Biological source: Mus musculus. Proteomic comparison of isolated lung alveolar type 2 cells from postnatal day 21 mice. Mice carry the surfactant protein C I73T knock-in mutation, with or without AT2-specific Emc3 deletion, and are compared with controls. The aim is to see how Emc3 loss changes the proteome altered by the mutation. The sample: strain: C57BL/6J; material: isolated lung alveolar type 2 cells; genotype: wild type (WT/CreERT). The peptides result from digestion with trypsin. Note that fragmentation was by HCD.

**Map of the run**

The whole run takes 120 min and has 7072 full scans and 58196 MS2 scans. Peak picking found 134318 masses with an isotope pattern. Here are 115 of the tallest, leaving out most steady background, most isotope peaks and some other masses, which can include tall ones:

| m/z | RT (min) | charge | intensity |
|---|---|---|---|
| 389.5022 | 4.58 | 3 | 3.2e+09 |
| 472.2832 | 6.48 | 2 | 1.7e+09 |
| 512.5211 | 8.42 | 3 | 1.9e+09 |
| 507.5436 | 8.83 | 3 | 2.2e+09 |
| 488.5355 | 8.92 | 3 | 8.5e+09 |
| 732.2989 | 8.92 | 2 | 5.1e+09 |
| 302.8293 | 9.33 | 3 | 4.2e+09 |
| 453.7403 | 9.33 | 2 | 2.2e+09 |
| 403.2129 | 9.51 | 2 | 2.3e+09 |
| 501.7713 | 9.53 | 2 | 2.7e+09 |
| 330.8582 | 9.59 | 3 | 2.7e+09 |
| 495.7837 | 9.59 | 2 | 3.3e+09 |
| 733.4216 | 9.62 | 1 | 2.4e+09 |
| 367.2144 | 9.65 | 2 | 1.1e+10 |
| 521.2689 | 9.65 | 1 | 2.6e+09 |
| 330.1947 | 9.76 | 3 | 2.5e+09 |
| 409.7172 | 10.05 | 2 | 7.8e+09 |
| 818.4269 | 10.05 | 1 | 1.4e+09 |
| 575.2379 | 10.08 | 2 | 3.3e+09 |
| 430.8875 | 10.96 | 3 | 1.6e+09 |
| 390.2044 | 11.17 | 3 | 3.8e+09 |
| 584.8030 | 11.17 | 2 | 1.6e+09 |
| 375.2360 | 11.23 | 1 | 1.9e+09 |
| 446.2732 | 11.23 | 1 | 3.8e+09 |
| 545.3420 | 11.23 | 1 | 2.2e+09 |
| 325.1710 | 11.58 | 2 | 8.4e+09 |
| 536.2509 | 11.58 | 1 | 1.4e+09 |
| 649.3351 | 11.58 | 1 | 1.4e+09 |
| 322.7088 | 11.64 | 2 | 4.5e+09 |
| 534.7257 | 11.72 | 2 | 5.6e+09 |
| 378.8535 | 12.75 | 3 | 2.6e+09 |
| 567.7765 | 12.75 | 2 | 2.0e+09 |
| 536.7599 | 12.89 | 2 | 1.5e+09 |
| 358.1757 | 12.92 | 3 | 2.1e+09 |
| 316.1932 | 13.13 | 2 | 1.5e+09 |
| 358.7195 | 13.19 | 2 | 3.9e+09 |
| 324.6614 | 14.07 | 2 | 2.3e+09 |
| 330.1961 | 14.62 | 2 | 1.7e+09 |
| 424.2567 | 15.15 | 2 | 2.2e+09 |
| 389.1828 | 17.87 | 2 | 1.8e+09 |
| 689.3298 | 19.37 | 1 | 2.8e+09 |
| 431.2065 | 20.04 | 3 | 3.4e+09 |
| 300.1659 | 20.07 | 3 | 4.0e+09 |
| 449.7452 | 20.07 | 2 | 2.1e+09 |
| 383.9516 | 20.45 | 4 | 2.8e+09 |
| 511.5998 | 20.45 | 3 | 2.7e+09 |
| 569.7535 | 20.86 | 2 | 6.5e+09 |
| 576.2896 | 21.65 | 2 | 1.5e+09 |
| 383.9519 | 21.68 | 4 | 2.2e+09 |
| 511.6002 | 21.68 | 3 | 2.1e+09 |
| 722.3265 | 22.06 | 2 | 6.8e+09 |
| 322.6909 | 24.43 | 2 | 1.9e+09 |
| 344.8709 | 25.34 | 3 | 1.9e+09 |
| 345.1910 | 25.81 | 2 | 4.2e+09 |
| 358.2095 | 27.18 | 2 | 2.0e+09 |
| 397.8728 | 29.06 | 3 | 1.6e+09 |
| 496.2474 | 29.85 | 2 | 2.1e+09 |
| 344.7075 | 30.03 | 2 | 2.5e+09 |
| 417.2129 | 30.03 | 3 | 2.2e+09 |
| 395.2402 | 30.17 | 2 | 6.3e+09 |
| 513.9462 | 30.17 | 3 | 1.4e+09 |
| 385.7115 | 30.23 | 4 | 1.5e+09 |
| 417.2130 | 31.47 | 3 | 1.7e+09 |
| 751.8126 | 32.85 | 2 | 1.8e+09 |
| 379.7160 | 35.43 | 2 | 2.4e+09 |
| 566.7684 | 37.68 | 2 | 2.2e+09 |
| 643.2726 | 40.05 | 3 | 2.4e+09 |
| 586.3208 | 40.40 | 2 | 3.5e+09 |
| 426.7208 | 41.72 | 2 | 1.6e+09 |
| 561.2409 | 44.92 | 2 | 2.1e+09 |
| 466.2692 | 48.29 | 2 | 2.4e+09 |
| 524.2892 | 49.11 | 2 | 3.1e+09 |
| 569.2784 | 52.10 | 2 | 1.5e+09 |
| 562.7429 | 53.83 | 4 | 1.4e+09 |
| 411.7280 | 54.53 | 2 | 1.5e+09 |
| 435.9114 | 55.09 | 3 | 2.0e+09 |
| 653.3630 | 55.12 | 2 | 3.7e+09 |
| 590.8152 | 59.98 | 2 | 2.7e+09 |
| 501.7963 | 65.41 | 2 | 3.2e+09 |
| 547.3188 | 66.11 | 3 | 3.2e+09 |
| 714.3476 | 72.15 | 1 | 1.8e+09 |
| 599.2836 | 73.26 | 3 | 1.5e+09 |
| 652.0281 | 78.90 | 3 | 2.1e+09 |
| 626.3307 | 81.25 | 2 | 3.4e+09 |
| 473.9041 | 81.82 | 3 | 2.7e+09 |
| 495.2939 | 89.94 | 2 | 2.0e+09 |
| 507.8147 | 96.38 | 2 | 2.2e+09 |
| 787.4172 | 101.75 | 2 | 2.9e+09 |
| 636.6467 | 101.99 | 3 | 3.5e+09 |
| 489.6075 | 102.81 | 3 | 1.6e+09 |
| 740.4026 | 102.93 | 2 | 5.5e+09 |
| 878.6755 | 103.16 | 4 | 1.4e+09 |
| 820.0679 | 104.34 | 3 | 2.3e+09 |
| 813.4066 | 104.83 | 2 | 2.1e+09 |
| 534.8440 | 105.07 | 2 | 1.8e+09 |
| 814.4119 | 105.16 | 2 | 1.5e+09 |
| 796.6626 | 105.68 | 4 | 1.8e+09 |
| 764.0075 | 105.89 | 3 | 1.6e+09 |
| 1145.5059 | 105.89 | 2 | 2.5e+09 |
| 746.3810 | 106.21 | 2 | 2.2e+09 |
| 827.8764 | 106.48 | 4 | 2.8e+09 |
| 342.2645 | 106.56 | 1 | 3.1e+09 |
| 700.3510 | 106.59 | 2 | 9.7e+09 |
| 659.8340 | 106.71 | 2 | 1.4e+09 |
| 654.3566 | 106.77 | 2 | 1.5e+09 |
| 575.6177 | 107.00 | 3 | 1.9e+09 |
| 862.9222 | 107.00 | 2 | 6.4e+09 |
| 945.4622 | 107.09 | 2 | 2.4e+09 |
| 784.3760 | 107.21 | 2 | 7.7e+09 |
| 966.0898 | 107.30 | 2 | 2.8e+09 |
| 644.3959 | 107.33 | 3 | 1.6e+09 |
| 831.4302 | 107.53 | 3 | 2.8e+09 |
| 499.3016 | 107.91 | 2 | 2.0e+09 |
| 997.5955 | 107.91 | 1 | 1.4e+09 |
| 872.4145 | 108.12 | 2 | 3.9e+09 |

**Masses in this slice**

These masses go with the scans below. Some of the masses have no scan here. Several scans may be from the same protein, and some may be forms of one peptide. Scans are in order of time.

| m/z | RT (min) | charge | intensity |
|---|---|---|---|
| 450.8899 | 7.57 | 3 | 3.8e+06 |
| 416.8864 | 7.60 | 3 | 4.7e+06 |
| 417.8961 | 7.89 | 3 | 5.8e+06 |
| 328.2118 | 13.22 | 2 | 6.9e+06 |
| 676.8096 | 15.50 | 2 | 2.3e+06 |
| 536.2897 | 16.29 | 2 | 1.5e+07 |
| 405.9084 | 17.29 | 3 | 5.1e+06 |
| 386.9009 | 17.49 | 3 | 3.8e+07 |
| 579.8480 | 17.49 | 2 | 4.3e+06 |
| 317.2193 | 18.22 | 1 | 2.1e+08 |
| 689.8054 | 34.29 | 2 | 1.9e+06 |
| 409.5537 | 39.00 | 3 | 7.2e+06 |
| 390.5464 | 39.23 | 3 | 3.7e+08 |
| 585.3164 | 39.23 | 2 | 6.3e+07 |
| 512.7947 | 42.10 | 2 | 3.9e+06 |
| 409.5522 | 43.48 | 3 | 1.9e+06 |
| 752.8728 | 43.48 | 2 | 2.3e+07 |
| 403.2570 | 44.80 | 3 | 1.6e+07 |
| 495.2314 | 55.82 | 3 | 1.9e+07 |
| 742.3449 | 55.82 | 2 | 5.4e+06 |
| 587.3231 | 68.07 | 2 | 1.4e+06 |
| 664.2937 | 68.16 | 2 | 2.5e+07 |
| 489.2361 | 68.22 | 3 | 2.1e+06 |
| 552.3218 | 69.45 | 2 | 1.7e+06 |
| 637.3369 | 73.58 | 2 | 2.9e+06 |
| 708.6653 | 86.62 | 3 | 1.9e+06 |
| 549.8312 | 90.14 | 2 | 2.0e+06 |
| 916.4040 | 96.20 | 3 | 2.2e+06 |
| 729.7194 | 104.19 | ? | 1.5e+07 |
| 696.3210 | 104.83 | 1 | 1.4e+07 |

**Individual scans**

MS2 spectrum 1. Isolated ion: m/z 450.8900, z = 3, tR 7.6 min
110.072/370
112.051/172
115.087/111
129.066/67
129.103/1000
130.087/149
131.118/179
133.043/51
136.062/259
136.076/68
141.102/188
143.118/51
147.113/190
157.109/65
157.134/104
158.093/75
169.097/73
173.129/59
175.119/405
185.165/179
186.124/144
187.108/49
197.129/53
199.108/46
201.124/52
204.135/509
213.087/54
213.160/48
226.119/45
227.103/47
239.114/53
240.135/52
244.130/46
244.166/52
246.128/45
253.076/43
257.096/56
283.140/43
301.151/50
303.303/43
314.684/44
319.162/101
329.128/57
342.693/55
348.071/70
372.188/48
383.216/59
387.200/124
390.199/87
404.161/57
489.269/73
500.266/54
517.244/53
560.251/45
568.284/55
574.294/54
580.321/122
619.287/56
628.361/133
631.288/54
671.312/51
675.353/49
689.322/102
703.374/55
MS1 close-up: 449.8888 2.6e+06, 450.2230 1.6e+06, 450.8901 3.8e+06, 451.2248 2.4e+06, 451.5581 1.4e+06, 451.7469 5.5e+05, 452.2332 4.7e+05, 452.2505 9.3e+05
Interpreted peaks: 147.113 y1+ +K, 204.135 y2+ +G, 319.162 y3+ +D, 390.199 y4+ +A, 489.269 y5+ +V, 619.287 y10++, 517.244 b4+, 129.103 y1-H2O+, 130.087 y1-NH3+, 186.124 y2-H2O+, 187.108 y2-NH3+, 301.151 y3-H2O+, 372.188 y4-H2O+, 246.128 a2+, 404.161 int(C(+57.02)KD), 560.251 int(DC(+57.02)K(+57.02)V), 133.043 immonium C(cam)
Proposed sequence: LC(+57.02)KDC(+57.02)K(+57.02)VADGK
Confidence: moderate
Alternatives: LC(+57.02)K(+57.02)DC(+57.02)KVADGK, very low
These differ only in where the modification sits.
Source protein: Tubulin polymerization-promoting protein family member 3 (Tppp3, Q9CRB6)

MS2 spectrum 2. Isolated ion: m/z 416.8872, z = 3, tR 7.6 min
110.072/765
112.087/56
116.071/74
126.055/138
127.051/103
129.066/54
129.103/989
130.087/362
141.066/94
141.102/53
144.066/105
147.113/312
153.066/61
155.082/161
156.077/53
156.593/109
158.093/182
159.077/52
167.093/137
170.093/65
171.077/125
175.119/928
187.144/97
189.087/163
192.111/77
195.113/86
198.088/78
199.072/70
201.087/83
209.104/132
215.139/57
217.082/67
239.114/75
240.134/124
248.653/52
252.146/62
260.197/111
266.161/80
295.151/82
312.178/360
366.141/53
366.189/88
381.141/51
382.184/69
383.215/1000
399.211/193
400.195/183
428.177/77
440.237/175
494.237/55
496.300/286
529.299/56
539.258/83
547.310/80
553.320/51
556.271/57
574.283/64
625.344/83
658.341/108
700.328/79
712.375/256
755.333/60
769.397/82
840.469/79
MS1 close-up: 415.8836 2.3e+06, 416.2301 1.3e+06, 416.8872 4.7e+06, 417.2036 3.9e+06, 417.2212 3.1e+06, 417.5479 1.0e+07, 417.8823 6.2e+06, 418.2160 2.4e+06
Interpreted peaks: 147.113 y1+ +K, 260.197 y2+ +L, 547.310 y5+ +EGT, 574.283 b5+, 129.103 y1-H2O+, 130.087 y1-NH3+, 529.299 y5-H2O+, 658.341 y6-NH3+, 198.088 b2-H2O+, 199.072 b2-NH3+, 428.177 b4-H2O+, 556.271 b5-H2O+
Proposed sequence: QSTEKQEGTLK
Confidence: high
Source protein: A-kinase anchor protein 12 (Akap12, Q9WTQ5)

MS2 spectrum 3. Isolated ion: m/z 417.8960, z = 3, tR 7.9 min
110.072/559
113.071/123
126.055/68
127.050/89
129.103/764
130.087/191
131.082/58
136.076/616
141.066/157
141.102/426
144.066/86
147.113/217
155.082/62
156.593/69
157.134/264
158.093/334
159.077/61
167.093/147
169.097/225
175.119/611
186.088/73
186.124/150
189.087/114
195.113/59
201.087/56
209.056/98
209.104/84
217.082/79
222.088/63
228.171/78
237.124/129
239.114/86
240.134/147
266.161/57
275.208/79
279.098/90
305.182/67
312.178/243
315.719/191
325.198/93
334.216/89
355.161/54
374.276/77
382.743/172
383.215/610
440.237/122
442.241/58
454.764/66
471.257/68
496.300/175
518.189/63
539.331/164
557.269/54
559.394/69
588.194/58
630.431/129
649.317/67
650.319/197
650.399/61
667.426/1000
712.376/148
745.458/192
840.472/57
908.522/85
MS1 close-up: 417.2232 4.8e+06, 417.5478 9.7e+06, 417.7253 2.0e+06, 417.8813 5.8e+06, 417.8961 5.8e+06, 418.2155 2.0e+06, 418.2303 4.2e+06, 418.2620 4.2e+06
Interpreted peaks: 147.113 y1+ +K, 275.208 y2+ +K, 374.276 y3+ +V, 559.394 y4+ +K(+57.02), 630.431 y5+ +A, 315.719 y5++, 745.458 y6+ +D, 908.522 y7+ +Y, 454.764 y7++, 186.088 b2+ +NA, 129.103 y1-H2O+, 130.087 y1-NH3+, 158.093 a2+, 471.257 int(DAK(+57.02)V), 136.076 immonium Y
Proposed sequence: NAGTYDAK(+57.02)VKK
Confidence: high
Source protein: Tubulin polymerization-promoting protein family member 3 (Tppp3, Q9CRB6)

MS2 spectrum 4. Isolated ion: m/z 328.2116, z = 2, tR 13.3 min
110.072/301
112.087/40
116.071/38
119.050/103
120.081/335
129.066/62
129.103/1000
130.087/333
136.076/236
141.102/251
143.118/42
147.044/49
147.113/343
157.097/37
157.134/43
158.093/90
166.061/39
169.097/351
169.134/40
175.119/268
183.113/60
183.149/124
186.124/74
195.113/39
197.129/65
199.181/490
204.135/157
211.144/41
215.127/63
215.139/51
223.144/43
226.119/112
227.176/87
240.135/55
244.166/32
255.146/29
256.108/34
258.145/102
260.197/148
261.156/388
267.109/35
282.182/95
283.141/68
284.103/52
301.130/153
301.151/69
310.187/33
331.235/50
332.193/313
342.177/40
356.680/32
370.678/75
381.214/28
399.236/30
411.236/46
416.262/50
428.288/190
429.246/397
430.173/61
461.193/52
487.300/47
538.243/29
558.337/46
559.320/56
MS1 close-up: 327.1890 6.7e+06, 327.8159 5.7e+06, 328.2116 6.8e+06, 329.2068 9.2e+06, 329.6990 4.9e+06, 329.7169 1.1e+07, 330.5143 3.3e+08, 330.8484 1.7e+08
Interpreted peaks: 147.113 y1+ +K, 204.135 y2+ +G, 261.156 y3+ +G, 332.193 y4+ +A, 429.246 y5+ +P, 215.127 y5++, 227.176 b2+ +IL, 129.103 y1-H2O+, 130.087 y1-NH3+, 186.124 y2-H2O+, 199.181 a2+, 226.119 int(PAG), 282.182 int(LPA), 283.141 int(PAGG)
Proposed sequence: ILPAGGK
Confidence: high
Source protein: Protein Niban 1 (Niban1, Q3UW53)

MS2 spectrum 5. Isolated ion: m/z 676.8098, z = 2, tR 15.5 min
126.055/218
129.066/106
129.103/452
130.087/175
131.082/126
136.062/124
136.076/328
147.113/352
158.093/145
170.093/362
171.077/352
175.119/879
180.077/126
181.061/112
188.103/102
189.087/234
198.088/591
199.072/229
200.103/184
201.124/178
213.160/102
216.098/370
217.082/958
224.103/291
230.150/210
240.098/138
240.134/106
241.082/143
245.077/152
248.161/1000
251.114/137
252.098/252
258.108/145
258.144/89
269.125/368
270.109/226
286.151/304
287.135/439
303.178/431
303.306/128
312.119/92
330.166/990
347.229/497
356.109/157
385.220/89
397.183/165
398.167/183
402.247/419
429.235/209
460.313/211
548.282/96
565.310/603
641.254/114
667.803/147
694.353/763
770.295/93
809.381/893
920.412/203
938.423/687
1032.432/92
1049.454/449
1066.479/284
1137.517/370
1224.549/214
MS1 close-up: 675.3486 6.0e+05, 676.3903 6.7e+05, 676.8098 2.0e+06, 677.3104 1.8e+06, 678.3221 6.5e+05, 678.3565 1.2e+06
Interpreted peaks: 175.119 y1+ +R, 303.178 y2+ +Q, 402.247 y3+ +V, 565.310 y4+ +Y, 694.353 y5+ +E, 809.381 y6+ +D, 938.423 y7+ +E, 1066.479 y8+ +Q, 1137.517 y9+ +A, 1224.549 y10+ +S, 216.098 b2+ +QS, 287.135 b3+ +A, 158.093 y1-NH3+, 286.151 y2-NH3+, 385.220 y3-NH3+, 548.282 y4-NH3+, 920.412 y7-H2O+, 1049.454 y8-NH3+, 198.088 b2-H2O+, 199.072 b2-NH3+, 269.125 b3-H2O+, 270.109 b3-NH3+, 397.183 b4-H2O+, 398.167 b4-NH3+, 641.254 b6-H2O+, 770.295 b7-H2O+, 1032.432 b9-H2O+, 188.103 a2+, 667.803 parent-H2O++, 200.103 int(AQ), 217.082 int(ED-CO), 240.098 int(QE-H2O), 245.077 int(ED), 258.108 int(QE), 136.076 immonium Y
Proposed sequence: QSAQEDEYVQR
Confidence: very high
Source protein: Ral GTPase-activating protein subunit alpha-2 (Ralgapa2, A3KGS3)

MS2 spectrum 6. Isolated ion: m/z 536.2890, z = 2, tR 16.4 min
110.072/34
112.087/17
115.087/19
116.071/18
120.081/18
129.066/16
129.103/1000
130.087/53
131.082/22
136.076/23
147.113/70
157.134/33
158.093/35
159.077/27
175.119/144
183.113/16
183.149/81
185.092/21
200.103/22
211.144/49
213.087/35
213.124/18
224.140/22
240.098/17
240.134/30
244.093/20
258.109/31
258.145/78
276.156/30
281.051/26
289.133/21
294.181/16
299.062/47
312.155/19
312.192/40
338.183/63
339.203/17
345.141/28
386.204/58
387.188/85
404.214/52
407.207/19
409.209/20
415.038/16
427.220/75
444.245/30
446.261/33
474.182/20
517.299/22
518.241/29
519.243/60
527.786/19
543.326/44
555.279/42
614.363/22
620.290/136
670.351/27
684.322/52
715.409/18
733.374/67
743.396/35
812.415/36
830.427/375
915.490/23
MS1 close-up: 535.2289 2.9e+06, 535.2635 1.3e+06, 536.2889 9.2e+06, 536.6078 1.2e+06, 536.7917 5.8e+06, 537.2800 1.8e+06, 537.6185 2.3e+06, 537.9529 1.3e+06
Interpreted peaks: 147.113 y1+ +K, 446.261 y4+ +PTT, 517.299 y5+ +A, 743.396 y7+ +PE, 159.077 b2+ +SA, 258.145 b3+ +V, 555.279 b6+ +APE, 129.103 y1-H2O+, 130.087 y1-NH3+, 240.134 b3-H2O+, 131.082 a2+
Proposed sequence: SAVAPEAPTTK
Confidence: high
Source protein: Adenylate kinase 7 (Ak7, F8WIC0)

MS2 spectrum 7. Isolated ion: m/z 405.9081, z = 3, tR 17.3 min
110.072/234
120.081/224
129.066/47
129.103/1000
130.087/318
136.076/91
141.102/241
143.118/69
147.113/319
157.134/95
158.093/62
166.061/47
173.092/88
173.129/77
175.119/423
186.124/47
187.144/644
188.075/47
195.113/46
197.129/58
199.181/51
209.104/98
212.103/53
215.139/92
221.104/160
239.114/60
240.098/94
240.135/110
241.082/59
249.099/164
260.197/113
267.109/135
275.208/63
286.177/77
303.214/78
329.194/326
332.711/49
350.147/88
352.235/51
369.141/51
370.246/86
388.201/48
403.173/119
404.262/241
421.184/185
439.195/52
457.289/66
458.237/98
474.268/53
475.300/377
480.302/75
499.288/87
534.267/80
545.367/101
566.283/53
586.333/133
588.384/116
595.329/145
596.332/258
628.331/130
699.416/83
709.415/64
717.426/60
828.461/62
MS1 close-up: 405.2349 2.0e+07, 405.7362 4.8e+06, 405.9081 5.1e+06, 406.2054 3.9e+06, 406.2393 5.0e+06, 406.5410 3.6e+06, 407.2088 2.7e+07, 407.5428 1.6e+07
Interpreted peaks: 175.119 y1+ +R, 303.214 y2+ +K, 404.262 y3+ +T, 475.300 y4+ +A, 588.384 y5+ +L, 717.426 y6+ +E, 370.246 b3+ +K(+57.02)AL, 499.288 b4+ +E, 628.331 b5+ +E, 158.093 y1-NH3+, 457.289 y4-H2O+, 699.416 y6-H2O+, 828.461 y7-H2O+, 240.135 b2-NH3+, 352.235 b3-H2O+, 286.177 int(LAT)
Proposed sequence: K(+57.02)ALEELATKR
Confidence: low
Alternatives: (+57.02)-KALEELATKR, very low
These differ only in where the modification sits.
Source protein: Tubulin polymerization-promoting protein family member 3 (Tppp3, Q9CRB6)

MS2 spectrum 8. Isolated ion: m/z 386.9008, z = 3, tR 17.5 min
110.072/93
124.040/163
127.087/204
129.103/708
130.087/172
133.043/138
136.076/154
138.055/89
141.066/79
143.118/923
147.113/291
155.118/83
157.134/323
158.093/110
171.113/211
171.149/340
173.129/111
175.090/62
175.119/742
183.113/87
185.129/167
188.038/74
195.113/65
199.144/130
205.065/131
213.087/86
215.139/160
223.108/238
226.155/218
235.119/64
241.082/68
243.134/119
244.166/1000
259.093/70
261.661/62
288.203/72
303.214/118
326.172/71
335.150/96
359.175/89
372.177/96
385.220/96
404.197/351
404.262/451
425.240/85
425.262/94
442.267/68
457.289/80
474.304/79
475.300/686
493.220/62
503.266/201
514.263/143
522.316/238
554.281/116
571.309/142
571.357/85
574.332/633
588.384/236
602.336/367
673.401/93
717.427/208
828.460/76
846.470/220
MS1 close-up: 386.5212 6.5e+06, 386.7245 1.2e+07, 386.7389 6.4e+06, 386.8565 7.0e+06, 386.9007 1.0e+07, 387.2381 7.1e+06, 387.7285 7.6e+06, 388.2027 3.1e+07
Interpreted peaks: 175.119 y1+ +R, 303.214 y2+ +K, 404.262 y3+ +T, 475.300 y4+ +A, 588.384 y5+ +L, 717.427 y6+ +E, 846.470 y7+ +E, 442.267 b4+, 571.309 b5+ +E, 158.093 y1-NH3+, 457.289 y4-H2O+, 571.357 y5-NH3+, 828.460 y7-H2O+, 183.113 b2-NH3+, 425.240 b4-NH3+, 554.281 b5-NH3+, 372.177 int(LEE)
Proposed sequence: KALEELATKR
Confidence: very high
Source protein: Tubulin polymerization-promoting protein family member 3 (Tppp3, Q9CRB6)

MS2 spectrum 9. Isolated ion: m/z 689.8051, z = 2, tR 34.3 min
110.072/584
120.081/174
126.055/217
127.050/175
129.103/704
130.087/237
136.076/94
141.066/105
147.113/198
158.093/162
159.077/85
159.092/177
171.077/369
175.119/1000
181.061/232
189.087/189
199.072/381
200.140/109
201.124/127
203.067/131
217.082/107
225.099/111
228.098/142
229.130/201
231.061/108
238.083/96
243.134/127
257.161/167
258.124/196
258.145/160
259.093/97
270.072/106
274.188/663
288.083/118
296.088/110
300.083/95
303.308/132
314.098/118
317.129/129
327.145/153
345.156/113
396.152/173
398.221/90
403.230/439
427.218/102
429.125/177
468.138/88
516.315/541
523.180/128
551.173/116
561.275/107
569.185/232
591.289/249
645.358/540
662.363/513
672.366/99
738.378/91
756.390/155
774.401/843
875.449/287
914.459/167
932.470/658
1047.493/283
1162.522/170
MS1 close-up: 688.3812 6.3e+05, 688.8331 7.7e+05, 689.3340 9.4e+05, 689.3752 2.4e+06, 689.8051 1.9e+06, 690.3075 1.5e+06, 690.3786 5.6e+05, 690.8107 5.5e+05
Interpreted peaks: 175.119 y1+ +R, 274.188 y2+ +V, 403.230 y3+ +E, 516.315 y4+ +L, 645.358 y5+ +E, 774.401 y6+ +E, 875.449 y7+ +T, 932.470 y8+ +G, 1047.493 y9+ +D, 1162.522 y10+ +D, 217.082 b2+ +ES, 158.093 y1-NH3+, 257.161 y2-NH3+, 756.390 y6-H2O+, 914.459 y8-H2O+, 199.072 b2-H2O+, 314.098 b3-H2O+, 429.125 b4-H2O+, 189.087 a2+, 141.066 int(GT-H2O), 159.077 int(GT), 203.067 int(SD), 231.061 int(DD), 243.134 int(EL), 259.093 int(EE), 288.083 int(DDG)
Proposed sequence: ESDDGTEELEVR
Confidence: very high
Source protein: Gephyrin (Gphn, Q8BUV3)

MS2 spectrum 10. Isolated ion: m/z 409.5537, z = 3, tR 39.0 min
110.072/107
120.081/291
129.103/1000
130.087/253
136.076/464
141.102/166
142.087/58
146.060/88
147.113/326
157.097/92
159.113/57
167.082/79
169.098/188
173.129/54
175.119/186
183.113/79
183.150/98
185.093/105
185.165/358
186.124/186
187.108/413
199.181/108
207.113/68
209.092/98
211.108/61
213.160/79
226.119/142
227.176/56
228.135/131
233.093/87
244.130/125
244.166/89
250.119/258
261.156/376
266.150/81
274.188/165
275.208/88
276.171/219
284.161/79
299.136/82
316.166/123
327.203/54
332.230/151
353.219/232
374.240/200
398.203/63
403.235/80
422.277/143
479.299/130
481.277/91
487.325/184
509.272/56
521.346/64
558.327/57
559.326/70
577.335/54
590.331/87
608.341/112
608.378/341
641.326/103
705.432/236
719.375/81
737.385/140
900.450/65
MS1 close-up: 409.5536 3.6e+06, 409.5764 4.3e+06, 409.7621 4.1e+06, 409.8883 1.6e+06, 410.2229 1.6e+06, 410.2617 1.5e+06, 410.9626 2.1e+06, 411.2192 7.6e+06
Interpreted peaks: 147.113 y1+ +K, 332.230 y2+ +K(+57.02), 479.299 y3+ +F, 608.341 y4+ +E, 737.385 y5+ +E, 900.450 y6+ +Y, 213.160 b2+ +VI, 327.203 b3+ +N, 129.103 y1-H2O+, 130.087 y1-NH3+, 590.331 y4-H2O+, 719.375 y5-H2O+, 185.165 a2+, 120.081 immonium F, 136.076 immonium Y
Proposed sequence: VINYEEFK(+57.02)K
Confidence: moderate
Source protein: Tubulin polymerization-promoting protein family member 3 (Tppp3, Q9CRB6), if the peptide is right

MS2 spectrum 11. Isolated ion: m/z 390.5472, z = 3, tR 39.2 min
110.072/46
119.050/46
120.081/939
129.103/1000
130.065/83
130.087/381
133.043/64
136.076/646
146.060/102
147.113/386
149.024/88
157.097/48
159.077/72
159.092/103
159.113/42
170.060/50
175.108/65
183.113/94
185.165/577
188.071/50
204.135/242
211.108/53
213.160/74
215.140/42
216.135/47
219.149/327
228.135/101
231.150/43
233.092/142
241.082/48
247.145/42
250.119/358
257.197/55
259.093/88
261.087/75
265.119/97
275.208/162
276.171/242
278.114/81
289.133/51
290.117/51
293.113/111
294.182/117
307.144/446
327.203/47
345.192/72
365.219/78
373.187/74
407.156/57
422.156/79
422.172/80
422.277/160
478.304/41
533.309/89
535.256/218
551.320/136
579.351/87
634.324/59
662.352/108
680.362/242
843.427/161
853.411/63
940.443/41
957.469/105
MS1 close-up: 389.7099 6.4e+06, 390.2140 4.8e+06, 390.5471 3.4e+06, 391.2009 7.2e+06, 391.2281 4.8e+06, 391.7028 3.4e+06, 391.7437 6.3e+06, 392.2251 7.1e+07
Interpreted peaks: 147.113 y1+ +K, 275.208 y2+ +K, 422.277 y3+ +F, 551.320 y4+ +E, 680.362 y5+ +E, 843.427 y6+ +Y, 957.469 y7+ +N, 213.160 b2+ +VI, 327.203 b3+ +N, 129.103 y1-H2O+, 130.087 y1-NH3+, 257.197 y2-H2O+, 533.309 y4-H2O+, 662.352 y5-H2O+, 940.443 y7-NH3+, 185.165 a2+, 228.135 int(IN), 241.082 int(EE-H2O), 250.119 int(NY-CO), 259.093 int(EE), 265.119 int(YE-CO), 276.171 int(FK), 278.114 int(NY), 293.113 int(YE), 407.156 int(NYE), 422.156 int(YEE), 120.081 immonium F, 136.076 immonium Y
Proposed sequence: VINYEEFKK
Confidence: very high
Source protein: Tubulin polymerization-promoting protein family member 3 (Tppp3, Q9CRB6)

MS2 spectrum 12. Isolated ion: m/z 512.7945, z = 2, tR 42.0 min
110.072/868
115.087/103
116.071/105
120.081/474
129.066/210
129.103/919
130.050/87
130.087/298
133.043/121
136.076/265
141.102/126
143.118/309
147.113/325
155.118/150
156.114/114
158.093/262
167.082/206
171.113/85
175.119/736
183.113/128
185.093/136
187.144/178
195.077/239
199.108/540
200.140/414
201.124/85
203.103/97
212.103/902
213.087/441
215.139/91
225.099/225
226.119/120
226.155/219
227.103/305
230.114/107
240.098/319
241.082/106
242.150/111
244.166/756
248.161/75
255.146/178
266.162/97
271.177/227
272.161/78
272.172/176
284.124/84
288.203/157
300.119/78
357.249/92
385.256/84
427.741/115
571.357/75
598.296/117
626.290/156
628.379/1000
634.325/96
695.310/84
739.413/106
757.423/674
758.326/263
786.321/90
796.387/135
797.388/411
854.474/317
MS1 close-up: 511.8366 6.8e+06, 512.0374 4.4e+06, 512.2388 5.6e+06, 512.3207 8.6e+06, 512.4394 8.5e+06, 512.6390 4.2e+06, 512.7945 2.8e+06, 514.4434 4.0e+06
Interpreted peaks: 175.119 y1+ +R, 272.172 y2+ +P, 385.256 y3+ +I, 571.357 y5+ +SV, 628.379 y6+ +G, 757.423 y7+ +E, 854.474 y8+ +P, 427.741 y8++, 171.113 b2+ +AV, 158.093 y1-NH3+, 255.146 y2-NH3+, 739.413 y7-H2O+, 143.118 a2+, 284.124 int(PEG)
Proposed sequence: AVPEGSVIPR
Confidence: very high
Source protein: Nicotinamide phosphoribosyltransferase (Nampt, Q99KQ4)

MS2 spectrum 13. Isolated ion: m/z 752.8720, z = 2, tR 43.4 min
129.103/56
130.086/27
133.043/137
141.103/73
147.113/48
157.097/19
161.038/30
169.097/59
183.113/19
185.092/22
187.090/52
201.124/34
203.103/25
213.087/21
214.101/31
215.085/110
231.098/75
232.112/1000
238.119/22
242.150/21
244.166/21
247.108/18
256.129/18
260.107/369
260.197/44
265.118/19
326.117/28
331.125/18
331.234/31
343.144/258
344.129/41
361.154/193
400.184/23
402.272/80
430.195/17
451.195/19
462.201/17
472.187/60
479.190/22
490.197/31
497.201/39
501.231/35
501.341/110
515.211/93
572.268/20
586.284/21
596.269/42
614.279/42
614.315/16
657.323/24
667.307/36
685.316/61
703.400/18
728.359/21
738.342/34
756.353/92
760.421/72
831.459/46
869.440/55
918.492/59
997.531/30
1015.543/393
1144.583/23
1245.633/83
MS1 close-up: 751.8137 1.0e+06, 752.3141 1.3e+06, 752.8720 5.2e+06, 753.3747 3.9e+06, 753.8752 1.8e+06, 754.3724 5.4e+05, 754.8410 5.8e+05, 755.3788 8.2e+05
Interpreted peaks: 147.113 y1+ +K, 260.197 y2+ +I, 331.234 y3+ +A, 402.272 y4+ +A, 501.341 y5+ +V, 703.400 y7+ +SD, 760.421 y8+ +G, 831.459 y9+ +A, 918.492 y10+ +S, 1015.543 y11+ +P, 1144.583 y12+ +E, 1245.633 y13+ +T, 260.107 b2+ +C(+57.02)V, 361.154 b3+ +T, 490.197 b4+ +E, 129.103 y1-H2O+, 130.086 y1-NH3+, 997.531 y11-H2O+, 614.315 y13-H2O++, 343.144 b3-H2O+, 472.187 b4-H2O+, 133.043 a1+, 232.112 a2+, 462.201 a4+, 157.097 int(PS-CO), 183.113 int(VT-H2O), 185.092 int(PS), 201.124 int(VT), 203.103 int(TE-CO), 213.087 int(TE-H2O), 231.098 int(TE), 238.119 int(PSA-H2O), 242.150 int(VAA), 256.129 int(PSA), 331.125 int(AGSD), 400.184 int(PSAGS), 515.211 int(PSAGSD)
Proposed sequence: C(+57.02)VTEPSAGSDVAAIK
Confidence: very high
Source protein: Medium-chain specific acyl-CoA dehydrogenase, mitochondrial (Acadm, P45952)

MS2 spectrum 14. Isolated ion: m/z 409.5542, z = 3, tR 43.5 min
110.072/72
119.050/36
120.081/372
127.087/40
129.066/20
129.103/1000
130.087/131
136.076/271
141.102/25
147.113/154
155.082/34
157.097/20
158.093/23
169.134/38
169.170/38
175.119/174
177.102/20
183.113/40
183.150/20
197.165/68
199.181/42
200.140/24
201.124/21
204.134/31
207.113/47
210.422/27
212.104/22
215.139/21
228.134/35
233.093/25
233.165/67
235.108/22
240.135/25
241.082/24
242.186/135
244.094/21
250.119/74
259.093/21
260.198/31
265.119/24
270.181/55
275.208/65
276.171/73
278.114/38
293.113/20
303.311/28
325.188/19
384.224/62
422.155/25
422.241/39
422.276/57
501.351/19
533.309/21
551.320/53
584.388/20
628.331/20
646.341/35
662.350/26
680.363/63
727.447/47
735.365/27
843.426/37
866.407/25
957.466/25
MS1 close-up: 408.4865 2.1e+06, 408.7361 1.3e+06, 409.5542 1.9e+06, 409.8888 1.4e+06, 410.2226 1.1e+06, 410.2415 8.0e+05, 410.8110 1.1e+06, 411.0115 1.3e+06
Compared with scan 11, the neutral mass is about 57.02 Da heavier. The peaks in common include scan 11's y1+, y2+, y3+, y4+, y5+, y6+ and y7+. Moved by the same mass: that scan's b2+ to 270.181, b3+ to 384.224.
Interpreted peaks: 147.113 y1+ +K, 275.208 y2+ +K, 422.276 y3+ +F, 551.320 y4+ +E, 680.363 y5+ +E, 843.426 y6+ +Y, 957.466 y7+ +N, 157.097 b1+ +(+57.02)-V, 270.181 b2+ +I, 384.224 b3+ +N, 130.087 y1-NH3+, 533.309 y4-H2O+, 662.350 y5-H2O+, 129.103 a1+, 242.186 a2+, 200.140 int(IN-CO), 228.134 int(IN), 241.082 int(EE-H2O), 250.119 int(NY-CO), 259.093 int(EE), 265.119 int(YE-CO), 276.171 int(FK), 278.114 int(NY), 293.113 int(YE), 422.155 int(YEE), 120.081 immonium F, 136.076 immonium Y
Proposed sequence: (+57.02)-VINYEEFKK
Confidence: high
Source protein: Tubulin polymerization-promoting protein family member 3 (Tppp3, Q9CRB6)

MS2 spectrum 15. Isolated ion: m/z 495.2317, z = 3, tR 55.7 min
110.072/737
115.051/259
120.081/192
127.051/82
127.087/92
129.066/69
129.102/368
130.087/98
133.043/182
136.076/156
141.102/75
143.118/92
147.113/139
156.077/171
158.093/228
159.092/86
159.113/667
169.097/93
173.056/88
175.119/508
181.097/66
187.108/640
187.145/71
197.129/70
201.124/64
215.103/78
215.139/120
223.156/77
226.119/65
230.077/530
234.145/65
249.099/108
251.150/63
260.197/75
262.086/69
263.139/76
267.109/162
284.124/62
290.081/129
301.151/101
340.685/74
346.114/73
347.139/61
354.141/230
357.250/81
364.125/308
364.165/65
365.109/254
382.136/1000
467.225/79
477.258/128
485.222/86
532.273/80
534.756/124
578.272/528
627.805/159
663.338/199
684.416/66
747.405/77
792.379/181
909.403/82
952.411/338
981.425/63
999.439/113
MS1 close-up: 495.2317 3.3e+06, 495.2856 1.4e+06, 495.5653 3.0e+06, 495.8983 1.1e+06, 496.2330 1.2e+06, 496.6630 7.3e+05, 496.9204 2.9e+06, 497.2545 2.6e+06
Interpreted peaks: 175.119 y1+ +R, 340.685 y4++ +WYR, 485.222 y6++ +C(+57.02)E, 534.756 y7++ +V, 578.272 y8++ +S, 627.805 y9++ +V, 115.051 b2+ +GG, 230.077 b3+ +D, 158.093 y1-NH3+, 477.258 y3-NH3+, 663.338 y4-NH3+, 792.379 y5-NH3+, 952.411 y6-NH3+, 347.139 int(SVC(+57.02)), 133.043 immonium C(cam), 136.076 immonium Y, 159.092 immonium W
Proposed sequence: GGDVSVC(+57.02)EWYRR
Confidence: very high
Source protein: Cytochrome c oxidase subunit 6B1 (Cox6b1, P56391)

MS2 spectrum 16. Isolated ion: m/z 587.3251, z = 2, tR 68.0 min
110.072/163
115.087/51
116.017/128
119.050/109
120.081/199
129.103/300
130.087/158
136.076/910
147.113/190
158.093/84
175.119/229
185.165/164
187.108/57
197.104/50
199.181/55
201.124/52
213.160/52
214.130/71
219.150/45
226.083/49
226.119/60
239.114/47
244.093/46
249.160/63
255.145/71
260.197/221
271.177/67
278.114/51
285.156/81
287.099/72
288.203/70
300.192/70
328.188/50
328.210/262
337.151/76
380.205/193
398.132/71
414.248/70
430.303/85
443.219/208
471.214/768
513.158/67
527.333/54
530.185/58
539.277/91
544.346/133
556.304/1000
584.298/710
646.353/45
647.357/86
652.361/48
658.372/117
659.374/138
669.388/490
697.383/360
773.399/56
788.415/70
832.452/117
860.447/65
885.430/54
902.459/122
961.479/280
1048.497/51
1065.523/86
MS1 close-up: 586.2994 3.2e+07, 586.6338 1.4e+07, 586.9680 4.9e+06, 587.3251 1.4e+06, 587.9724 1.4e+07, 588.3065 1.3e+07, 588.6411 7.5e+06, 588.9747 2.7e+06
Interpreted peaks: 175.119 y1+ +R, 414.248 y4+ +AAP, 527.333 y5+ +L, 658.372 y6+ +M, 773.399 y7+ +D, 961.479 y9+ +ST, 213.160 b2+ +VL, 300.192 b3+ +S, 902.459 b9+, 158.093 y1-NH3+, 255.145 y2-NH3+, 185.165 a2+
Proposed sequence: VLSTDMLAAPR
Confidence: high
Source protein: Ral GTPase-activating protein subunit alpha-2 (Ralgapa2, A3KGS3)
Another precursor seems to contribute: RGPC(+57.02)IIYNEDNGIIK, 3+, precursor 587.97. Ions: 147.113 y1+, 214.130 b2+, 260.197 y2+, 430.303 y4+, 471.214 b4+, 544.346 y5+, 584.298 b5+, 659.374 y6+, 697.383 b6+, 788.415 y7+, 860.447 b7+, 1065.523 y9+

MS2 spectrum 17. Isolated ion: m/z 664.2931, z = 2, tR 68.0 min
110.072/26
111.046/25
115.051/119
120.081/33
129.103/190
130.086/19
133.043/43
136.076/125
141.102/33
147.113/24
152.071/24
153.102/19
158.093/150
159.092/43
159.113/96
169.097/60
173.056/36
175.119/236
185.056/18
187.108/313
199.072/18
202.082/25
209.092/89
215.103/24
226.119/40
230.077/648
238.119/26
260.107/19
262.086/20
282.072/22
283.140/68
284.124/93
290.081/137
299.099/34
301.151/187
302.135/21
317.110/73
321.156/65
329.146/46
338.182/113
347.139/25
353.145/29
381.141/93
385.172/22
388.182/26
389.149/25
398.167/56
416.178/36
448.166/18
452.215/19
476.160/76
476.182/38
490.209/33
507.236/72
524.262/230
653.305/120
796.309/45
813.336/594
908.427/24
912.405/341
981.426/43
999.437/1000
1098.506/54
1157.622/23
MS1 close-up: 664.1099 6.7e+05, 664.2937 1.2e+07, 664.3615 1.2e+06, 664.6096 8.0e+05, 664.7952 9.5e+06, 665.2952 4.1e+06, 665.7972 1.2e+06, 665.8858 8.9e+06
Against scan 15, this peptide measures about 156.10 Da lighter. Recurring here: scan 15's b2+, b3+ and y1+.
Interpreted peaks: 175.119 y1+ +R, 338.182 y2+ +Y, 524.262 y3+ +W, 653.305 y4+ +E, 813.336 y5+ +C(+57.02), 912.405 y6+ +V, 999.437 y7+ +S, 1098.506 y8+ +V, 115.051 b2+ +GG, 230.077 b3+ +D, 329.146 b4+ +V, 416.178 b5+ +S, 158.093 y1-NH3+, 321.156 y2-NH3+, 507.236 y3-NH3+, 796.309 y5-NH3+, 981.426 y7-H2O+, 398.167 b5-H2O+, 202.082 a3+, 301.151 a4+, 388.182 a5+, 159.113 int(VS-CO), 169.097 int(VS-H2O), 173.056 int(GD), 187.108 int(VS), 215.103 int(DV), 260.107 int(VC(+57.02)), 262.086 int(C(+57.02)E-CO), 284.124 int(DVS-H2O), 290.081 int(C(+57.02)E), 302.135 int(DVS), 347.139 int(SVC(+57.02)), 389.149 int(VC(+57.02)E), 476.160 int(C(+57.02)EW), 476.182 int(SVC(+57.02)E), 133.043 immonium C(cam), 136.076 immonium Y, 159.092 immonium W
Proposed sequence: GGDVSVC(+57.02)EWYR
Confidence: very high
Source protein: Cytochrome c oxidase subunit 6B1 (Cox6b1, P56391)

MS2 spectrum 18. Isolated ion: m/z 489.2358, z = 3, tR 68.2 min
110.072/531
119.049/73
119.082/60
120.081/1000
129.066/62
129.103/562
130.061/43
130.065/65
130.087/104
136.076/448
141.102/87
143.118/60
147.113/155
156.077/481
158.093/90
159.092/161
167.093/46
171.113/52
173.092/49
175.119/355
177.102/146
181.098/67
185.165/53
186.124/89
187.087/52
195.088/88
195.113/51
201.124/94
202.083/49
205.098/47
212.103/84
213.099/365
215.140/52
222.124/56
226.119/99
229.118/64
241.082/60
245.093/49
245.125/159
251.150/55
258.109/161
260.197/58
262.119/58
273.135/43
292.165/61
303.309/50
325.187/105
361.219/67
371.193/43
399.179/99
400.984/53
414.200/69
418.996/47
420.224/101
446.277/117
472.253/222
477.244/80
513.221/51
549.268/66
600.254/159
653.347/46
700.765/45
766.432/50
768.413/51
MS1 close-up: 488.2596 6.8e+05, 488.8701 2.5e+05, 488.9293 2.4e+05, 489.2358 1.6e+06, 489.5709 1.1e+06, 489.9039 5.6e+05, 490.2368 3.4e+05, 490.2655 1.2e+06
Interpreted peaks: 156.077 y1+ +H, 213.099 y2+ +G, 399.179 y3+ +W, 513.221 y4+ +N, 600.254 y5+ +S, 292.165 b2+ +YK, 420.224 b3+ +Q, 549.268 b4+ +E, 477.244 b8++, 195.088 y2-H2O+, 143.118 int(IG-CO), 171.113 int(IG), 177.102 int(GF-CO), 202.083 int(SN), 205.098 int(GF), 258.109 int(QE), 371.193 int(QEI), 110.072 immonium H, 120.081 immonium F, 136.076 immonium Y, 159.092 immonium W
Proposed sequence: YKQEIGFSNWGH
Confidence: very high
Source protein: Mid1-interacting protein 1 (Mid1ip1, Q9CQ20)

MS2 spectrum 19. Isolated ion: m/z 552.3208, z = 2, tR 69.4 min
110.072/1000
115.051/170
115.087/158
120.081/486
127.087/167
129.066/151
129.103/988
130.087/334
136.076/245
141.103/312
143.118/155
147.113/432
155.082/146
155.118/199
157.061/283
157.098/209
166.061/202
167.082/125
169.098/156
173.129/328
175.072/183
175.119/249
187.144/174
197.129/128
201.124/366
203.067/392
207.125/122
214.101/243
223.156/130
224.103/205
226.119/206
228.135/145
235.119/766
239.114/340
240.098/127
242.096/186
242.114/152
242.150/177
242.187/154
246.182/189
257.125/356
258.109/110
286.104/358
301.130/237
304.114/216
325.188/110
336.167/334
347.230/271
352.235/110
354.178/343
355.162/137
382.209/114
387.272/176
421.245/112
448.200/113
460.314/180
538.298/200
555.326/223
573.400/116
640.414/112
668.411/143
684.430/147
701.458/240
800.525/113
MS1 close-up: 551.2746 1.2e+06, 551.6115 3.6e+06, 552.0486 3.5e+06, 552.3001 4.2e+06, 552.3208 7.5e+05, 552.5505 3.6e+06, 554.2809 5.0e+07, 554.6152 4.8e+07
Interpreted peaks: 147.113 y1+ +K, 246.182 y2+ +V, 347.230 y3+ +T, 460.314 y4+ +L, 573.400 y5+ +L, 701.458 y6+ +Q, 800.525 y7+ +V, 203.067 b2+ +SD, 304.114 b3+ +T, 129.103 y1-H2O+, 130.087 y1-NH3+, 684.430 y6-NH3+, 286.104 b3-H2O+, 175.072 a2+
Proposed sequence: SDTVQLLTVK
Confidence: very high
Source protein: A-kinase anchor protein 12 (Akap12, Q9WTQ5)

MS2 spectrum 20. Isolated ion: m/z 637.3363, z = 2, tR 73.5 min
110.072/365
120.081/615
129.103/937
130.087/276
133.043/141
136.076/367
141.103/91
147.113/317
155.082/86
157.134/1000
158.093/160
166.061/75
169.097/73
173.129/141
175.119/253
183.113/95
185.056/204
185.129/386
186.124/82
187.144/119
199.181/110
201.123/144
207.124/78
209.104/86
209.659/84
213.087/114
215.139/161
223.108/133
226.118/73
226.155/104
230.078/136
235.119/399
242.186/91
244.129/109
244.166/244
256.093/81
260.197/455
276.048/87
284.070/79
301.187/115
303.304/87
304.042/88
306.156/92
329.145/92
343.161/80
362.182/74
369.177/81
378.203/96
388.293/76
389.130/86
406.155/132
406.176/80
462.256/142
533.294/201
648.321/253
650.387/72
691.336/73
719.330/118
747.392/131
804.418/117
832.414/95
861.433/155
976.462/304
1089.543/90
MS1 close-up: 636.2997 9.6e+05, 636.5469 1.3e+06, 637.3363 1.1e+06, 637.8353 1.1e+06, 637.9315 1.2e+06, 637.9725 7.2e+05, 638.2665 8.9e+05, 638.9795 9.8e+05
Interpreted peaks: 147.113 y1+ +K, 260.197 y2+ +L, 462.256 y4+ +SD, 533.294 y5+ +A, 648.321 y6+ +D, 747.392 y7+ +V, 861.433 y8+ +N, 976.462 y9+ +D, 1089.543 y10+ +L, 185.129 b2+ +AL, 129.103 y1-H2O+, 130.087 y1-NH3+, 242.186 y2-H2O+, 157.134 a2+, 329.145 int(DNV), 343.161 int(LDN), 389.130 int(DASD)
Proposed sequence: ALLDNVDASDLK
Confidence: very high
Source protein: Ral GTPase-activating protein subunit alpha-2 (Ralgapa2, A3KGS3)

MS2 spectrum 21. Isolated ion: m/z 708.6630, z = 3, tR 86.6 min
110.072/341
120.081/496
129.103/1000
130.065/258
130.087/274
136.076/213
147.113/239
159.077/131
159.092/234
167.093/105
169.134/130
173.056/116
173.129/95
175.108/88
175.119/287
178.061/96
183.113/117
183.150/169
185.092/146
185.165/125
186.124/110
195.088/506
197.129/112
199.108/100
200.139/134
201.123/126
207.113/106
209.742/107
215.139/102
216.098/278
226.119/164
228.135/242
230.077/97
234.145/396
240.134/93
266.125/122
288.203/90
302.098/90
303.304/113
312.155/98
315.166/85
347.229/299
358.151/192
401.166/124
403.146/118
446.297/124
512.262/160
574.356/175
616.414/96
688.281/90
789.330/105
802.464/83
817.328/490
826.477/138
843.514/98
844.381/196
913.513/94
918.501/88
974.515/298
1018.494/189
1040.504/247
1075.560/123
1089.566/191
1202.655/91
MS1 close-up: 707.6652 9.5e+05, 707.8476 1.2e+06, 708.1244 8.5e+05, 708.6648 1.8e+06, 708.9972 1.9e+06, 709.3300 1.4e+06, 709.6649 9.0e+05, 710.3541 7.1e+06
Interpreted peaks: 147.113 y1+ +K, 234.145 y2+ +S, 347.229 y3+ +L, 446.297 y4+ +V, 574.356 y5+ +Q, 802.464 y7+ +EV, 974.515 y9+ +GD, 1075.560 y10+ +T, 195.088 b2+ +GH, 358.151 b3+ +Y, 688.281 b6+ +GSW, 817.328 b7+ +E, 129.103 y1-H2O+, 130.087 y1-NH3+, 215.139 y4-NH3++, 167.093 a2+, 789.330 a7+, 302.098 int(GDE), 401.166 int(GDEV), 403.146 int(TGDE), 110.072 immonium H, 136.076 immonium Y, 159.092 immonium W
Proposed sequence: GHYGSWEMTTGDEVQVLSK
Confidence: very high
Source protein: Protein Niban 1 (Niban1, Q3UW53)

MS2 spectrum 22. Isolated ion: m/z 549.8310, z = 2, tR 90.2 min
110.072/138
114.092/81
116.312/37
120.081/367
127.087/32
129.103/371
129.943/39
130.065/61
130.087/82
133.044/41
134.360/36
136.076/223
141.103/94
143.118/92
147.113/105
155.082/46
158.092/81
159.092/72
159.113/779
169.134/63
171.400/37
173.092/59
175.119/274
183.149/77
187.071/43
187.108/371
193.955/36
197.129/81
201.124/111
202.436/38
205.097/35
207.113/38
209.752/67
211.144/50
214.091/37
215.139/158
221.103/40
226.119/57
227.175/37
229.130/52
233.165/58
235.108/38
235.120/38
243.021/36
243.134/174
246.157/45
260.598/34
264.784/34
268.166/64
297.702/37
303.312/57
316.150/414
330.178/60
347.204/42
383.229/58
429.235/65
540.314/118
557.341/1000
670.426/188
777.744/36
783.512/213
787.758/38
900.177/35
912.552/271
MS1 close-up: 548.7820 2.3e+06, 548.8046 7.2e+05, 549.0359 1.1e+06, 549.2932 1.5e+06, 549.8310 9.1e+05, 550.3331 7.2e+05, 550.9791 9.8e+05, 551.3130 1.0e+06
Interpreted peaks: 175.119 y1+ +R, 246.157 y2+ +A, 347.204 y3+ +T, 557.341 y5+ +PL, 670.426 y6+ +I, 783.512 y7+ +L, 912.552 y8+ +E, 187.108 b2+ +SV, 316.150 b3+ +E, 429.235 b4+ +L, 158.092 y1-NH3+, 229.130 y2-NH3+, 330.178 y3-NH3+, 540.314 y5-NH3+, 159.113 a2+, 155.082 int(TA-H2O), 173.092 int(TA), 183.149 int(IP-CO), 197.129 int(LT-H2O), 211.144 int(IP), 215.139 int(LT), 227.175 int(LI), 243.134 int(EL), 383.229 int(PLTA)
Proposed sequence: SVELIPLTAR
Confidence: very high
Source protein: Ral GTPase-activating protein subunit alpha-2 (Ralgapa2, A3KGS3)

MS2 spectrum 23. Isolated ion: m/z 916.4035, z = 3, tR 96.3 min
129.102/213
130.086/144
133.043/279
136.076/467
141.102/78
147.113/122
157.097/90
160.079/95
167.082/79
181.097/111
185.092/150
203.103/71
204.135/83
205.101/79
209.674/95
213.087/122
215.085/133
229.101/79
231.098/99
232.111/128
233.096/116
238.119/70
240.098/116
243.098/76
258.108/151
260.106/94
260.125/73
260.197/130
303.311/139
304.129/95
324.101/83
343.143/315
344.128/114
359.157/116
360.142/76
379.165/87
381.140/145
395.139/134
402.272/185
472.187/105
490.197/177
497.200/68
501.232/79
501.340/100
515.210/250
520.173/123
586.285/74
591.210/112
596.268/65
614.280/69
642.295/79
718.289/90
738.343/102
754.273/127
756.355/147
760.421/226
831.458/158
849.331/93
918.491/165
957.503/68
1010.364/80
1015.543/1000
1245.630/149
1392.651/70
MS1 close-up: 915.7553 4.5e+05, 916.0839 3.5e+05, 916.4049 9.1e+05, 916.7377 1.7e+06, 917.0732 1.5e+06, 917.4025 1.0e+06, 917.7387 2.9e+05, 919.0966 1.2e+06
Compared with scan 13, this peptide measures about 1242.46 Da heavier. Shared peaks include that scan's y2+, y4+, y5+, y8+, y9+, y10+, y11+ and y13+.
Interpreted peaks: 147.113 y1+ +K, 260.197 y2+ +I, 402.272 y4+ +AA, 501.340 y5+ +V, 760.421 y8+ +GSD, 831.458 y9+ +A, 918.491 y10+ +S, 1015.543 y11+ +P, 1245.630 y13+ +TE, 233.096 b2+ +MT, 490.197 b4+ +EQ, 718.289 b6+ +PM, 849.331 b7+ +M, 129.102 y1-H2O+, 130.086 y1-NH3+, 215.085 b2-H2O+, 344.128 b3-H2O+, 472.187 b4-H2O+, 205.101 a2+, 157.097 int(PS-CO), 167.082 int(PS-H2O), 185.092 int(PS), 203.103 int(TE-CO), 213.087 int(TE-H2O), 229.101 int(PM), 231.098 int(TE), 232.111 int(C(+57.02)V-CO), 240.098 int(EQ-H2O), 258.108 int(EQ), 260.106 int(C(+57.02)V), 324.101 int(YC(+57.02)), 359.157 int(TEQ), 360.142 int(PMM), 395.139 int(C(+57.02)AY), 515.210 int(PSAGSD), 520.173 int(PMMC(+57.02)), 591.210 int(PMMC(+57.02)A), 754.273 int(PMMC(+57.02)AY), 133.043 immonium C(cam), 136.076 immonium Y
Proposed sequence: MTEQPMMC(+57.02)AYC(+57.02)VTEPSAGSDVAAIK
Confidence: very high
Source protein: Medium-chain specific acyl-CoA dehydrogenase, mitochondrial (Acadm, P45952)

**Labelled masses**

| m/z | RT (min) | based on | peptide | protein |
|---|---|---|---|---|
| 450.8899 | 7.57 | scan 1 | LC(+57.02)KDC(+57.02)K(+57.02)VADGK (site uncertain) | Tppp3 |
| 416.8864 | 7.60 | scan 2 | QSTEKQEGTLK | Akap12 |
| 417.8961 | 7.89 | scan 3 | NAGTYDAK(+57.02)VKK | Tppp3 |
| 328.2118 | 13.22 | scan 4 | ILPAGGK | Niban1 |
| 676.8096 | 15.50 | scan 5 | QSAQEDEYVQR | Ralgapa2 |
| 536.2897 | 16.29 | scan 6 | SAVAPEAPTTK | Ak7 |
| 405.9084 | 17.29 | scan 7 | K(+57.02)ALEELATKR (site uncertain) | Tppp3 |
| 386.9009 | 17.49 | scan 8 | KALEELATKR | Tppp3 |
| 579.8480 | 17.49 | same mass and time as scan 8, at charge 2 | KALEELATKR | Tppp3 |
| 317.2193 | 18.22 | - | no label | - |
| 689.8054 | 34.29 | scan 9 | ESDDGTEELEVR | Gphn |
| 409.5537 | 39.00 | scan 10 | VINYEEFK(+57.02)K (uncertain) | Tppp3, if the peptide is right |
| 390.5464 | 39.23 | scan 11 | VINYEEFKK | Tppp3 |
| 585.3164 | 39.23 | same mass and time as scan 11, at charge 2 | VINYEEFKK | Tppp3 |
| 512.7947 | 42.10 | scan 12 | AVPEGSVIPR | Nampt |
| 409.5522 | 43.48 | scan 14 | (+57.02)-VINYEEFKK | Tppp3 |
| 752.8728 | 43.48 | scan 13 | C(+57.02)VTEPSAGSDVAAIK | Acadm |
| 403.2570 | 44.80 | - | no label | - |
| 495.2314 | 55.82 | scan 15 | GGDVSVC(+57.02)EWYRR | Cox6b1 |
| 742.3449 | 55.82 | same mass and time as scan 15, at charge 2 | GGDVSVC(+57.02)EWYRR | Cox6b1 |
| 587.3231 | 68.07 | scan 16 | VLSTDMLAAPR | Ralgapa2 |
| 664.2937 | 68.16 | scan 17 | GGDVSVC(+57.02)EWYR | Cox6b1 |
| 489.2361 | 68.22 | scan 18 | YKQEIGFSNWGH | Mid1ip1 |
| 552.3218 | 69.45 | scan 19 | SDTVQLLTVK | Akap12 |
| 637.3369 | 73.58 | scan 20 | ALLDNVDASDLK | Ralgapa2 |
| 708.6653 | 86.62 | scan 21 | GHYGSWEMTTGDEVQVLSK | Niban1 |
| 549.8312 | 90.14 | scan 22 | SVELIPLTAR | Ralgapa2 |
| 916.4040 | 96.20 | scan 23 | MTEQPMMC(+57.02)AYC(+57.02)VTEPSAGSDVAAIK | Acadm |
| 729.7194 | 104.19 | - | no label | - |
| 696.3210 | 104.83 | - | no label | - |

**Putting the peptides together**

- Scans 1, 3, 7, 8, 11 and 14: 4 peptides of Tubulin polymerization-promoting protein family member 3 (Tppp3, Q9CRB6). These scans cover residues 38-48, 69-86 and 166-176 of its 176 residues. Scan 10 may belong here too.
- Scans 2 and 19: 2 peptides of A-kinase anchor protein 12 (Akap12, Q9WTQ5). These scans cover residues 175-184 and 220-230 of its 1684 residues.
- Scans 4 and 21: 2 peptides of Protein Niban 1 (Niban1, Q3UW53). These scans cover residues 118-124 and 224-242 of its 926 residues.
- Scans 5, 16, 20 and 22: 4 peptides of Ral GTPase-activating protein subunit alpha-2 (Ralgapa2, A3KGS3). These scans cover residues 33-44, 1087-1097, 1366-1375 and 1566-1576 of its 1872 residues.
- Scans 13 and 23: 2 peptides of Medium-chain specific acyl-CoA dehydrogenase, mitochondrial (Acadm, P45952). These scans cover residues 149-173 of its 421 residues.
- Scans 15 and 17: 2 peptides of Cytochrome c oxidase subunit 6B1 (Cox6b1, P56391). These scans cover residues 48-59 of its 86 residues.